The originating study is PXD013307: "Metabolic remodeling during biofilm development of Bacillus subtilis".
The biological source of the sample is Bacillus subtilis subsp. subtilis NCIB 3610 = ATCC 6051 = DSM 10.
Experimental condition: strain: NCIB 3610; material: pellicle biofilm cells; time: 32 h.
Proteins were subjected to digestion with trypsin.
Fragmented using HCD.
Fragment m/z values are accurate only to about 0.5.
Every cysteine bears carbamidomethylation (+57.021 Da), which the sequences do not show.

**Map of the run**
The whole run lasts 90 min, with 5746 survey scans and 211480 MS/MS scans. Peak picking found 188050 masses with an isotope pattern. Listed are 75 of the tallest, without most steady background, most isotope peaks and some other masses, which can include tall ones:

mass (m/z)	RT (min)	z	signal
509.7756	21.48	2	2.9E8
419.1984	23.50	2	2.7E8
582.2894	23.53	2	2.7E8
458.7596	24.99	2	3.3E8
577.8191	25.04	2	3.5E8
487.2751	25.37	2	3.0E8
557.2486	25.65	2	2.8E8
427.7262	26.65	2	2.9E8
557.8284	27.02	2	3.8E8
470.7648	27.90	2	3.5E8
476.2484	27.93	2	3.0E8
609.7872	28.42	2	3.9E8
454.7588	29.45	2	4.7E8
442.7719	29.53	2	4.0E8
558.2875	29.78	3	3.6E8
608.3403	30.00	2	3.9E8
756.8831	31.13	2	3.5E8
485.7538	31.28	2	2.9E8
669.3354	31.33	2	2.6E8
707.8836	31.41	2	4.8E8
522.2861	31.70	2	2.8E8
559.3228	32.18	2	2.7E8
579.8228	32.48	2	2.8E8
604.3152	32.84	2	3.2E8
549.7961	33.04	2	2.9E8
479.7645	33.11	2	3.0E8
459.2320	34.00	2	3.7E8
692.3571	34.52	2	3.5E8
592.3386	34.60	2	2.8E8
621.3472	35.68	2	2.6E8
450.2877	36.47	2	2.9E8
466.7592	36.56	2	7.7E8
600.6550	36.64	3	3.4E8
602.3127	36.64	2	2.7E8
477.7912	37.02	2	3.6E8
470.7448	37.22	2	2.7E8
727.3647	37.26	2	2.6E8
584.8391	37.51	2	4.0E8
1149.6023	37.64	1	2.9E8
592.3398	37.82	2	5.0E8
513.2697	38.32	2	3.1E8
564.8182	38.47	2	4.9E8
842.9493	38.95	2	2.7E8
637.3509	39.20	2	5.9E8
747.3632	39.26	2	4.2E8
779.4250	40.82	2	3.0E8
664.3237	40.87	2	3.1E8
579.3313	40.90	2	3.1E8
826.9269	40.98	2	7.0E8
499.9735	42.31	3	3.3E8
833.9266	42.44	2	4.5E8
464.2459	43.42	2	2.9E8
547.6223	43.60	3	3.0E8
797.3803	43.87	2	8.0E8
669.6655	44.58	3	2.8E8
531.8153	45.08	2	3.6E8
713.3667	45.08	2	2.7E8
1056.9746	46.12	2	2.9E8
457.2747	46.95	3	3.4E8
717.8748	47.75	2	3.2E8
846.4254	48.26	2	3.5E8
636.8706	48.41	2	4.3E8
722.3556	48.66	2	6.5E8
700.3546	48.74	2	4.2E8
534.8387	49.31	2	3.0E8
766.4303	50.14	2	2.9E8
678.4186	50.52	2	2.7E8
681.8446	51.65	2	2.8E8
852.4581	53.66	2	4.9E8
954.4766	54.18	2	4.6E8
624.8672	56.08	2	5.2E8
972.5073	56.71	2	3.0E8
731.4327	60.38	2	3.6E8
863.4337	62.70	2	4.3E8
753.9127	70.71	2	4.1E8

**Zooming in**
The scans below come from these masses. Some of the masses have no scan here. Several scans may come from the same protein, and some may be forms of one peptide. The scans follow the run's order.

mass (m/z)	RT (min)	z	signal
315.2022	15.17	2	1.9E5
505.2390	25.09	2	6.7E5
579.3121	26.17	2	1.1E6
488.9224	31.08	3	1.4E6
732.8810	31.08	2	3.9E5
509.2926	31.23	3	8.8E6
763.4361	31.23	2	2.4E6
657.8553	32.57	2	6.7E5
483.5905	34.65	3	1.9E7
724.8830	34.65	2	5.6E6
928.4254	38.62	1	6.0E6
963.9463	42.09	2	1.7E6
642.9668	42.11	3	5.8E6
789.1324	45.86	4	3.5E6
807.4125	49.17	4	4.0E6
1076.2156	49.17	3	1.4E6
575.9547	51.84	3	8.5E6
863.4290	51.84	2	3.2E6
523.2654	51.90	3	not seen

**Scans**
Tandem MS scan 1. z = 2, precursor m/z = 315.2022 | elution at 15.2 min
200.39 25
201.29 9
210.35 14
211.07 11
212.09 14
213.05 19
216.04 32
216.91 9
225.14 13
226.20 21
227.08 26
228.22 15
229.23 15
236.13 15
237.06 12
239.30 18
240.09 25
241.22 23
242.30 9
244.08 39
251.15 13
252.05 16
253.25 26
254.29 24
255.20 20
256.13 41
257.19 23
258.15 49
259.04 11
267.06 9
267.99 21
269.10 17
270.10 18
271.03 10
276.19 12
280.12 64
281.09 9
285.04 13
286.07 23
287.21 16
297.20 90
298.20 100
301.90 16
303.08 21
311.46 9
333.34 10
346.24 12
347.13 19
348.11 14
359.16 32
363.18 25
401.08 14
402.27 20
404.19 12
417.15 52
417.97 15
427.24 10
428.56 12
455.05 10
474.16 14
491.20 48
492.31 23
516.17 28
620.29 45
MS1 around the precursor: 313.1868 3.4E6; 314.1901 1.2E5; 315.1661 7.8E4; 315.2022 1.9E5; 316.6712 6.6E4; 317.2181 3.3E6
Best hit: unknown

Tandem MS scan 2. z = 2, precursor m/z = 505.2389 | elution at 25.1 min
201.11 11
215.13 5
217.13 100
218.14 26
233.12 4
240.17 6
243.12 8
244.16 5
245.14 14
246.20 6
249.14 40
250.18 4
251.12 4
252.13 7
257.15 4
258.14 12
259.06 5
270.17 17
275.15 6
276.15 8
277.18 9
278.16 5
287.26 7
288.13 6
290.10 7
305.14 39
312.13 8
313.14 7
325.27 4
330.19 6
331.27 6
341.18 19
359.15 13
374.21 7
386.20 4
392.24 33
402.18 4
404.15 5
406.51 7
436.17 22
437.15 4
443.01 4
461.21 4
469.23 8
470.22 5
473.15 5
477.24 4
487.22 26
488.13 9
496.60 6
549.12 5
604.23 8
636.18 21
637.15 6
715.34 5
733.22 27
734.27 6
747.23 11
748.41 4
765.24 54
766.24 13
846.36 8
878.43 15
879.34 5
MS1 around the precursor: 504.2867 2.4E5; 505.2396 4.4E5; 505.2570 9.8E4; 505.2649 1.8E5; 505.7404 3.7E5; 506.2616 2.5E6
Best hit: MIESICEK
Match confidence: very high
Source protein: Beta-ketoacyl-[acyl-carrier-protein] synthase III 2 (fabHB, O07600)
Fragment assignments:
* 217.13 = a2
* 245.14 = b2
* 258.14 = y2-H2O
* 275.15 = y4++
* 276.15 = y2
* 374.21 = b3
* 436.17 = y3
* 437.15 = y3 13C
* 461.21 = b4
* 636.18 = y5
* 637.15 = y5 13C
* 747.23 = y6-H2O
* 748.41 = y6-H2O 13C
* 765.24 = y6
* 766.24 = y6 13C
* 878.43 = y7
* 879.34 = y7 13C

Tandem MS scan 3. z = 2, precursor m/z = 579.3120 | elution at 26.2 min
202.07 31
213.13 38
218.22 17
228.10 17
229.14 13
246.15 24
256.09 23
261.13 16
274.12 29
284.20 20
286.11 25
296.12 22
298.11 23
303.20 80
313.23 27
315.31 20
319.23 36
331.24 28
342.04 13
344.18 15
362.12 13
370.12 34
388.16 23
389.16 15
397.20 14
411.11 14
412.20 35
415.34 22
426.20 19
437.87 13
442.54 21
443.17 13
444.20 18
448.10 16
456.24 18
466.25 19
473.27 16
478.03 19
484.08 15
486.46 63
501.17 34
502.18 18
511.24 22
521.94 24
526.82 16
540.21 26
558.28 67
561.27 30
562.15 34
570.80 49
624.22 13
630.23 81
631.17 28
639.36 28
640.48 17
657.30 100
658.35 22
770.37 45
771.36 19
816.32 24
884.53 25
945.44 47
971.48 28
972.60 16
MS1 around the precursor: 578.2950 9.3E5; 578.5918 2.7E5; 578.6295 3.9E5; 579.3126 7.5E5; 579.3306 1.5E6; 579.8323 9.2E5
Best hit: IVESVPSDGVR
Match confidence: very high
Source protein: Uncharacterized protein YycO (yycO, Q45607)
Fragment assignments:
* 213.13 = b2
* 274.12 = y2
* 331.24 = y3
* 342.04 = b3
* 411.11 = b4-H2O
* 473.27 = y9++
* 630.23 = y6
* 631.17 = y6 13C
* 816.32 = y8
* 884.53 = b9
* 945.44 = y9

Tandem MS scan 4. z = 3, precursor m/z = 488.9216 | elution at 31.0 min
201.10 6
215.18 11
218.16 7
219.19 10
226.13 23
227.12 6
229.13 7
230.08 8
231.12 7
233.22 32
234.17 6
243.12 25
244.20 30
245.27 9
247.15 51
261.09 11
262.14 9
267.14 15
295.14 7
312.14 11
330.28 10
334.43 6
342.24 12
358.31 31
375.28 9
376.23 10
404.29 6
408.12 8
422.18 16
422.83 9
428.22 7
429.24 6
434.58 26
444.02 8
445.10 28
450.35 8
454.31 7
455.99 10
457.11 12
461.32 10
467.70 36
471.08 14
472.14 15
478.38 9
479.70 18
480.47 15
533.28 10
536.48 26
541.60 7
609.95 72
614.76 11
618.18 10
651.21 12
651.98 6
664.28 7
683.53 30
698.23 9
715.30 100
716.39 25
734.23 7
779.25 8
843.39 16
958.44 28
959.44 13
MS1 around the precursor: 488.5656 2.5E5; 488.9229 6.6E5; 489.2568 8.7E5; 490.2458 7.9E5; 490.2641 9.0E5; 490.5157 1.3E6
Best hit: VM[Oxidation]FIDKPENLSR
Match confidence: very high
Source protein: Putative phosphatase YxeH (yxeH, P54947)
Fragment assignments:
* 229.13 = b2-H2O
* 247.15 = b2
* 358.31 = y6++
* 375.28 = y3
* 422.18 = y7++
* 472.14 = y4-NH3
* 479.70 = y8++ or b8-H2O++
* 536.48 = y9++
* 609.95 = y10++
* 618.18 = y5
* 683.53 = y11++
* 715.30 = y6
* 716.39 = y6 13C
* 843.39 = y7
* 958.44 = y8
* 959.44 = y8 13C

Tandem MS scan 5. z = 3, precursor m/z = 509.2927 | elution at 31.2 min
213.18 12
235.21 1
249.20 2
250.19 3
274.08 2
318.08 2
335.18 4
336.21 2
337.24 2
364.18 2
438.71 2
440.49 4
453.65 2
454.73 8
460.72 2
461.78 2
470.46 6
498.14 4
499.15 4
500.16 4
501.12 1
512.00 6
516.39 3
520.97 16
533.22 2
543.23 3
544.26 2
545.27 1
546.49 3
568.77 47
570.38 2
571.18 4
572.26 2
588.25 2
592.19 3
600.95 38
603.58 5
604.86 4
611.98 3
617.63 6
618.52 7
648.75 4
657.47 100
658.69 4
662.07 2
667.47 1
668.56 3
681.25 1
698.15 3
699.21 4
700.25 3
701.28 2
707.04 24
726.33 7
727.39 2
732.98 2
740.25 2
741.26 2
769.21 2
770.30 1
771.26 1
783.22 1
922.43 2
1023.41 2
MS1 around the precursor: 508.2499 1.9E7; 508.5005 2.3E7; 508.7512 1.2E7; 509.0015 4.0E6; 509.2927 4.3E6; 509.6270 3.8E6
Best hit: IVLCTGRPIGGVQR
Match confidence: very high
Source protein: Putative phosphatase YxeH (yxeH, P54947)
Fragment assignments:
* 213.18 = b2
* 470.46 = y9++
* 516.39 = y5
* 520.97 = y10++
* 600.95 = y11++
* 657.47 = y12++
* 707.04 = y13++
* 726.33 = y7
* 727.39 = y7 13C

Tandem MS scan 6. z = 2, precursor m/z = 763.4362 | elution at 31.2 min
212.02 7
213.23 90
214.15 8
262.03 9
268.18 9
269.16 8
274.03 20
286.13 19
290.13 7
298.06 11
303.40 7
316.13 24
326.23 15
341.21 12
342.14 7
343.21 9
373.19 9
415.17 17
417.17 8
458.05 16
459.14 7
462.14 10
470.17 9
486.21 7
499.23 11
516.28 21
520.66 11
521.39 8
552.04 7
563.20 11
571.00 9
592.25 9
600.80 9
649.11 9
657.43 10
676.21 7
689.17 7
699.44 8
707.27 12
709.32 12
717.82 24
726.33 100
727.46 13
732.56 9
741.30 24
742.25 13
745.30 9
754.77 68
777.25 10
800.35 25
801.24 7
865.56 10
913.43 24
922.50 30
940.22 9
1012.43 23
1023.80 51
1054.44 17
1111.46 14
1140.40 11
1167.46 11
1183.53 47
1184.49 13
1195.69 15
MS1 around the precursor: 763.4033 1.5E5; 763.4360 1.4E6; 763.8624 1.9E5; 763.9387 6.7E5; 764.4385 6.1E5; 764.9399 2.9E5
Same neutral mass as scan 5, in a different charge state and at about the same time. The peaks in common include scan 5's b2, y5, y7, y11++ and y12++.
Best hit: IVLCTGRPIGGVQR
Match confidence: very high
Source protein: Putative phosphatase YxeH (yxeH, P54947)
Fragment assignments:
* 213.23 = b2
* 286.13 = y2-NH3
* 298.06 = a3
* 303.40 = y2
* 326.23 = b3
* 486.21 = b4
* 499.23 = y5-NH3
* 516.28 = y5
* 600.80 = y11++
* 657.43 = y12++
* 709.32 = y7-NH3
* 726.33 = y7
* 727.46 = y7 13C
* 754.77 = parent-H2O++
* 800.35 = b7
* 801.24 = b7 13C
* 865.56 = y8-NH3
* 922.50 = y9-NH3
* 1183.53 = y11-NH3
* 1184.49 = y11-NH3 13C

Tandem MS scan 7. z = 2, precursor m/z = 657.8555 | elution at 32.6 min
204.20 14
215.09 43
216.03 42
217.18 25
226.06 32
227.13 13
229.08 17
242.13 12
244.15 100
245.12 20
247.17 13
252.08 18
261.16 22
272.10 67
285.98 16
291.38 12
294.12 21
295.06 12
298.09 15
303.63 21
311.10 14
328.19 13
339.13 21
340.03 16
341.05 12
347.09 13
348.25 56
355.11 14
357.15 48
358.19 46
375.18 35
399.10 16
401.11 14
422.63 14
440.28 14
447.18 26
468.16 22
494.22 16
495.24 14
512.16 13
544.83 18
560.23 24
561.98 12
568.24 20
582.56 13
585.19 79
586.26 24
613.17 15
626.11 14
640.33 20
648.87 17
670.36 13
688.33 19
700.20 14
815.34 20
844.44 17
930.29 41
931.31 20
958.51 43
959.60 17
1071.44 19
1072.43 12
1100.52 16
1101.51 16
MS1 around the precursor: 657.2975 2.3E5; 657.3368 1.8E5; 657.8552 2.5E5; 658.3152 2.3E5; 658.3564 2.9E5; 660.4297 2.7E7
Best hit: NEINGVQLVGSGK
Match confidence: very high
Source protein: Beta-ketoacyl-[acyl-carrier-protein] synthase III 2 (fabHB, O07600)
Fragment assignments:
* 204.20 = y2
* 226.06 = b2-H2O
* 244.15 = b2
* 291.38 = y3
* 339.13 = b3-H2O
* 348.25 = y4
* 357.15 = b3
* 447.18 = y5
* 560.23 = y6
* 648.87 = parent-H2O++
* 670.36 = y7-H2O
* 688.33 = y7
* 844.44 = y9
* 958.51 = y10
* 959.60 = y10 13C
* 1071.44 = y11
* 1072.43 = y11 13C

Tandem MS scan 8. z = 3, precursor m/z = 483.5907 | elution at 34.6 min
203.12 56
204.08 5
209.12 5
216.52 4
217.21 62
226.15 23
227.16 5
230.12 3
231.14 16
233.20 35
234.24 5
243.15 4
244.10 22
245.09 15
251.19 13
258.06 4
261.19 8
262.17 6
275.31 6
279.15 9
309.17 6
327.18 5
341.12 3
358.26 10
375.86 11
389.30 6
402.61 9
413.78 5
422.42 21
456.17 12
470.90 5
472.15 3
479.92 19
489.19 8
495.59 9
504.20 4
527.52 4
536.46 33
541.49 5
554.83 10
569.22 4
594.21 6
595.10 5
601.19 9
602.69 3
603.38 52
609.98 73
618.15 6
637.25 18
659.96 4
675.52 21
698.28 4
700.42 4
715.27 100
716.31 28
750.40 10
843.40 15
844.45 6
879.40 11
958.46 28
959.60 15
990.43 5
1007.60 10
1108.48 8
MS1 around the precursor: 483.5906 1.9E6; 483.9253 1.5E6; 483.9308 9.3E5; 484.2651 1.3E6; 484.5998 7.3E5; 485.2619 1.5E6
Relative to scan 4, the neutral mass is about 15.99 Da lighter. Recurring here: that scan's y5, y6, y7, y7++, y8, y9++ and y10++. Moved by the same mass, divided by the ion's charge: that scan's b2 to 231.14, y11++ to 675.52.
Best hit: VMFIDKPENLSR
Match confidence: very high
Source protein: Putative phosphatase YxeH (yxeH, P54947)
Fragment assignments:
* 203.12 = a2
* 231.14 = b2
* 244.10 = y2-H2O
* 358.26 = y6++ or y3-NH3
* 422.42 = y7++
* 479.92 = y8++
* 489.19 = y4
* 536.46 = y9++
* 594.21 = b10++
* 609.98 = y10++
* 618.15 = y5
* 675.52 = y11++
* 698.28 = y6-NH3
* 715.27 = y6
* 716.31 = y6 13C
* 843.40 = y7
* 844.45 = y7 13C
* 958.46 = y8
* 959.60 = y8 13C

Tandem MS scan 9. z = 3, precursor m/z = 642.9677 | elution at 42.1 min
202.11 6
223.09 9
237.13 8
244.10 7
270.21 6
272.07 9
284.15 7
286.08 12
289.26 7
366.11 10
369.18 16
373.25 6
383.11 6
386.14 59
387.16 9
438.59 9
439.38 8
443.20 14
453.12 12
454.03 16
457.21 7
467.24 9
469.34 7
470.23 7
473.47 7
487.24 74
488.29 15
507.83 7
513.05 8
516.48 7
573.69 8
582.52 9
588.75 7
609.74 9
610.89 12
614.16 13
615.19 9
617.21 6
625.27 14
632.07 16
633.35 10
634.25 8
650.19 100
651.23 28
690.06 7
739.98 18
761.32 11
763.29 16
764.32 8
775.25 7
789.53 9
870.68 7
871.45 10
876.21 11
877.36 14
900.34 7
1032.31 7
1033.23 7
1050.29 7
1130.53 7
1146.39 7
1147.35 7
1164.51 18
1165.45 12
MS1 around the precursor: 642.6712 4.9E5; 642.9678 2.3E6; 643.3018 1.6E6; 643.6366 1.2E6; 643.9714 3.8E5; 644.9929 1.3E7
Best hit: TPMHFFDSSNLYTPNR
Match confidence: very high
Source protein: Putative phosphatase YxeH (yxeH, P54947)
Fragment assignments:
* 244.10 = y4++
* 272.07 = y2-NH3
* 369.18 = y3-NH3
* 386.14 = y3
* 387.16 = y3 13C
* 438.59 = b7++
* 467.24 = b4
* 470.23 = y4-NH3
* 487.24 = y4
* 488.29 = y4 13C
* 573.69 = b10-H2O++
* 582.52 = b10++
* 614.16 = b5
* 650.19 = y5
* 651.23 = y5 13C
* 761.32 = b6
* 763.29 = y6
* 764.32 = y6 13C
* 876.21 = b7
* 877.36 = y7
* 1032.31 = b9-H2O
* 1050.29 = b9
* 1146.39 = b10-H2O
* 1147.35 = b10-NH3
* 1164.51 = b10
* 1165.45 = b10 13C

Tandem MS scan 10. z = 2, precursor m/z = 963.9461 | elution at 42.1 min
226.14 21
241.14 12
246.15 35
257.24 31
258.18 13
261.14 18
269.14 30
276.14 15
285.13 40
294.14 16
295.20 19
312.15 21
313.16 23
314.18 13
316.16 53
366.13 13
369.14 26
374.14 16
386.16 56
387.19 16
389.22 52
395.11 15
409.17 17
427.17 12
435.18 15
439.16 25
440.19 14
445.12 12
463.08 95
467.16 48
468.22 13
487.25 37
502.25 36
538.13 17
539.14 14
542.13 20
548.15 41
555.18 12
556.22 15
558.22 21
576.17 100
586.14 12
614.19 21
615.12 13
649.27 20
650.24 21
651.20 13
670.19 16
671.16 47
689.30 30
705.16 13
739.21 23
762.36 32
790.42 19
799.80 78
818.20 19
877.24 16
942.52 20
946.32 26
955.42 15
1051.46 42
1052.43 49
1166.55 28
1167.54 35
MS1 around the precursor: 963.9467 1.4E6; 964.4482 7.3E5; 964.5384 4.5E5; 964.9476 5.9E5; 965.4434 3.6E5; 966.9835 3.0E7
Same neutral mass as scan 9, in a different charge state and at about the same time. Shared peaks include that scan's b4, b5, y3, y4 and y5.
Best hit: TPMHFFDSSNLYTPNR
Match confidence: very high
Source protein: Putative phosphatase YxeH (yxeH, P54947)
Fragment assignments:
* 312.15 = b3-H2O
* 369.14 = y3-NH3
* 386.16 = y3
* 387.19 = y3 13C
* 439.16 = a4
* 467.16 = b4
* 468.22 = b4 13C
* 487.25 = y4
* 586.14 = a5
* 614.19 = b5
* 650.24 = y5
* 799.80 = y13++
* 1051.46 = y9
* 1166.55 = y10

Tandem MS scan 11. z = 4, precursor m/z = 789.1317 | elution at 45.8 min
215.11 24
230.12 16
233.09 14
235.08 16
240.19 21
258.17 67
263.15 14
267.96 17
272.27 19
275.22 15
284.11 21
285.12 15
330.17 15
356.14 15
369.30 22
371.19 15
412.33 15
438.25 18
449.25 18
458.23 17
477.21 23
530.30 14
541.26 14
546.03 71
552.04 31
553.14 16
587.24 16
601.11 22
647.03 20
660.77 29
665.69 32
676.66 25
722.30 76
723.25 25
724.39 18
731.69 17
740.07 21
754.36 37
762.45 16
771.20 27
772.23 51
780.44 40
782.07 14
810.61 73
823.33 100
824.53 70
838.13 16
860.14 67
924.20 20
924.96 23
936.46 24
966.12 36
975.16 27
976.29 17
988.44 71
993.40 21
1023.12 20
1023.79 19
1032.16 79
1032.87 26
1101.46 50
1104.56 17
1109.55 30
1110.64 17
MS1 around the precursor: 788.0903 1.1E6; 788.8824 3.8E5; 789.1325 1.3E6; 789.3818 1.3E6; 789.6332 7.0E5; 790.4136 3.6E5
Best hit: no confident match

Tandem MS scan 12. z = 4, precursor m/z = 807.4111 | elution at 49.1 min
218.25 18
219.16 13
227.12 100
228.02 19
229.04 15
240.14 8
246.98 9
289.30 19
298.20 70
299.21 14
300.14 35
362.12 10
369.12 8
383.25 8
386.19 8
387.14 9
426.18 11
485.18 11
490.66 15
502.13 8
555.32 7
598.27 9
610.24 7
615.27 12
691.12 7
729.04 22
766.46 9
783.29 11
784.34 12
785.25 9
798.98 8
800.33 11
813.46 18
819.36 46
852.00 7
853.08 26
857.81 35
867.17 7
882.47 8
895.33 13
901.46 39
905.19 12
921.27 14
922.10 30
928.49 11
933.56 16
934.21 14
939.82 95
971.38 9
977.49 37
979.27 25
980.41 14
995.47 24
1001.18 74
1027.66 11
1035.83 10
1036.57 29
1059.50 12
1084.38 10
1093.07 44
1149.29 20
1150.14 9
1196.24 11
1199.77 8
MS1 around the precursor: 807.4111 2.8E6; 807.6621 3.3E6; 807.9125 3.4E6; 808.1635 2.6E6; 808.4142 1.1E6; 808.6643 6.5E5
Best hit: LIAIDMDGTLLNDHHEVTEEVRDALHAAK
Match confidence: very high
Source protein: Putative phosphatase YxeH (yxeH, P54947)
Fragment assignments:
* 218.25 = y2
* 227.12 = b2
* 289.30 = y3
* 298.20 = b3
* 426.18 = y4
* 555.32 = y10++
* 610.24 = y6
* 691.12 = y18+++
* 729.04 = y19+++
* 784.34 = y14++
* 800.33 = y21+++
* 819.36 = y22+++
* 853.08 = y15++
* 857.81 = y23+++
* 895.33 = b16++ or y24-H2O+++
* 901.46 = y24+++
* 939.82 = y25+++
* 977.49 = y26+++
* 979.27 = y17++
* 1001.18 = y27+++
* 1059.50 = b19++
* 1149.29 = y20++
* 1199.77 = y21++

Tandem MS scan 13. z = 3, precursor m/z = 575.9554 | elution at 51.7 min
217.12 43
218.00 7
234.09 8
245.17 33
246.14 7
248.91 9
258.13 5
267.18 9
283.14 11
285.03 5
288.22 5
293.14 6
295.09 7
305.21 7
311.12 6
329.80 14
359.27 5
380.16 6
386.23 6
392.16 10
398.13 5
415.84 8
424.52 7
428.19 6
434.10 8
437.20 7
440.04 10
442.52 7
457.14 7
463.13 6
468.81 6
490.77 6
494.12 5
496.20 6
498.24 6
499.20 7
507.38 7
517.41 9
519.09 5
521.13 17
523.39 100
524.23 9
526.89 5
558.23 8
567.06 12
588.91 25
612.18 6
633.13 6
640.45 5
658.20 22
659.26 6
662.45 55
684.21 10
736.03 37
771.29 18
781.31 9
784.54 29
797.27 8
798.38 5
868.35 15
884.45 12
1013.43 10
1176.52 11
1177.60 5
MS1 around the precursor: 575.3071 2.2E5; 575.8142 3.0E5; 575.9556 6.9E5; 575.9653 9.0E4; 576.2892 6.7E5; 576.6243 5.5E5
Best hit: SAPFFYEILHSEASK
Match confidence: very high
Source protein: Putative phosphatase YxeH (yxeH, P54947)
Fragment assignments:
* 234.09 = y2
* 305.21 = y3
* 329.80 = y6++
* 386.23 = y7++
* 434.10 = y4
* 507.38 = y9++
* 521.13 = y5
* 523.39 = y13+++
* 588.91 = y10++
* 658.20 = y6
* 659.26 = y6 13C
* 662.45 = y11++
* 736.03 = y12++
* 771.29 = y7
* 781.31 = b14-H2O++
* 784.54 = y13++
* 884.45 = y8
* 1013.43 = y9
* 1176.52 = y10
* 1177.60 = y10 13C

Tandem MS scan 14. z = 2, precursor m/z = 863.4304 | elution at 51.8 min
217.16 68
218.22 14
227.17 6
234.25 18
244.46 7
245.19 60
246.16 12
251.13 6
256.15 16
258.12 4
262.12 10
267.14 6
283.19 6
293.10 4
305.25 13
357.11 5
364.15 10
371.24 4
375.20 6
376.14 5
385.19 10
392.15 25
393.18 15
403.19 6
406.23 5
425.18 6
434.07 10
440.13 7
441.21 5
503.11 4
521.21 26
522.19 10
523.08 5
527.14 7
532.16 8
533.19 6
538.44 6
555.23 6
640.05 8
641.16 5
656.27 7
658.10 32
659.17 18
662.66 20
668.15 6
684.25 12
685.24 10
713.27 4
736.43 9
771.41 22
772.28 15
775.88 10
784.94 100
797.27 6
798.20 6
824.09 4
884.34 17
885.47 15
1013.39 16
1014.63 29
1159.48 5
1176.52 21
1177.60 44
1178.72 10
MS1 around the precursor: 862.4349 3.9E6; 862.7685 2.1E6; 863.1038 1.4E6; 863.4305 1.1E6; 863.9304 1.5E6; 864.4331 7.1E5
The same neutral mass as scan 13, in a different charge state and at about the same time. Recurring here: scan 13's y4, y5, y6, y7, y8, y9, y10 and y11++.
Best hit: SAPFFYEILHSEASK
Match confidence: very high
Source protein: Putative phosphatase YxeH (yxeH, P54947)
Fragment assignments:
* 217.16 = y2-NH3
* 234.25 = y2
* 256.15 = b3
* 305.25 = y3
* 375.20 = a4
* 385.19 = b4-H2O
* 403.19 = b4
* 434.07 = y4
* 503.11 = y5-H2O
* 521.21 = y5
* 532.16 = b5-H2O
* 658.10 = y6
* 662.66 = y11++
* 713.27 = b6
* 771.41 = y7
* 884.34 = y8
* 1013.39 = y9
* 1159.48 = y10-NH3
* 1176.52 = y10
* 1177.60 = a10

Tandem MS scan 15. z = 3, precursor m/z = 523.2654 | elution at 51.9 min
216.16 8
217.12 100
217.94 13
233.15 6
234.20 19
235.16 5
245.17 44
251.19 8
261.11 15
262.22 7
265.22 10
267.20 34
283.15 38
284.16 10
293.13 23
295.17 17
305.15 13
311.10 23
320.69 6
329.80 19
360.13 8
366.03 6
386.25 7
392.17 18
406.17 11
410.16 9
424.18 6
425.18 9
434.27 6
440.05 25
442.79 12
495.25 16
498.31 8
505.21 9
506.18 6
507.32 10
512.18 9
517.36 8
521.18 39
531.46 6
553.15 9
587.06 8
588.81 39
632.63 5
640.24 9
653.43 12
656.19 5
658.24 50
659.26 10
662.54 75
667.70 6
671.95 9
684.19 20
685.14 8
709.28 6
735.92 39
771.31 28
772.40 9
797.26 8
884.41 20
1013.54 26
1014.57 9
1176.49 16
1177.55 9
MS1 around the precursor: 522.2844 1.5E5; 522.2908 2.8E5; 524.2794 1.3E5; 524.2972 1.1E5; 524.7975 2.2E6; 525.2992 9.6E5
Compared with scan 13, the neutral mass is about 158.07 Da lighter. The peaks in common include scan 13's y7++, y8, y9, y9++, y10, y10++, y11++ and y12++.
Best hit: PFFYEILHSEASK
Match confidence: very high
Source protein: Putative phosphatase YxeH (yxeH, P54947)
Fragment assignments:
* 216.16 = y2-H2O
* 217.12 = a2
* 234.20 = y2
* 245.17 = b2
* 261.11 = y5++
* 305.15 = y3
* 320.69 = y6-H2O++
* 329.80 = y6++
* 386.25 = y7++
* 392.17 = b3
* 442.79 = y8++
* 498.31 = y9-H2O++
* 507.32 = y9++
* 517.36 = parent-H2O+++
* 521.18 = y5
* 588.81 = y10++
* 640.24 = y6-H2O
* 653.43 = y11-H2O++
* 658.24 = y6
* 659.26 = y6 13C
* 662.54 = y11++
* 667.70 = b11++
* 684.19 = b5
* 685.14 = b5 13C
* 735.92 = y12++
* 771.31 = y7
* 772.40 = y7 13C
* 797.26 = b6
* 884.41 = y8
* 1013.54 = y9
* 1014.57 = y9 13C
* 1176.49 = y10
* 1177.55 = y10 13C

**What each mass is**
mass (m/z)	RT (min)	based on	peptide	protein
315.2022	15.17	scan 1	unassigned	-
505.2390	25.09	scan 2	MIESICEK	fabHB
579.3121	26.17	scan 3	IVESVPSDGVR	yycO
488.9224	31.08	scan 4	VM[Oxidation]FIDKPENLSR	yxeH
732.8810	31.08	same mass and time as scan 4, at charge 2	VM[Oxidation]FIDKPENLSR	yxeH
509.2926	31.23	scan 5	IVLCTGRPIGGVQR	yxeH
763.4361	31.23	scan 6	IVLCTGRPIGGVQR	yxeH
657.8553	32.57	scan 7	NEINGVQLVGSGK	fabHB
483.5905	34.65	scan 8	VMFIDKPENLSR	yxeH
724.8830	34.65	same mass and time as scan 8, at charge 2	VMFIDKPENLSR	yxeH
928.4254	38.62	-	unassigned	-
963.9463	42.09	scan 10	TPMHFFDSSNLYTPNR	yxeH
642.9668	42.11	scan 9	TPMHFFDSSNLYTPNR	yxeH
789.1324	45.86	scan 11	unassigned	-
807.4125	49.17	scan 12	LIAIDMDGTLLNDHHEVTEEVRDALHAAK	yxeH
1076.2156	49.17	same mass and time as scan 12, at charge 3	LIAIDMDGTLLNDHHEVTEEVRDALHAAK	yxeH
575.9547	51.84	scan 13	SAPFFYEILHSEASK	yxeH
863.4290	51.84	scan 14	SAPFFYEILHSEASK	yxeH
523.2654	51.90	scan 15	PFFYEILHSEASK	yxeH

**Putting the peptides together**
- Scans 2 and 7: 2 peptides of Beta-ketoacyl-[acyl-carrier-protein] synthase III 2 (fabHB, O07600). These scans cover residues 198-210 and 256-263 of its 325 residues.
- Scans 4, 5, 6, 8, 9, 10, 12, 13, 14 and 15: 6 peptides of Putative phosphatase YxeH (yxeH, P54947). These scans cover residues 4-32, 38-51, 104-119, 153-164 and 182-196 of its 270 residues.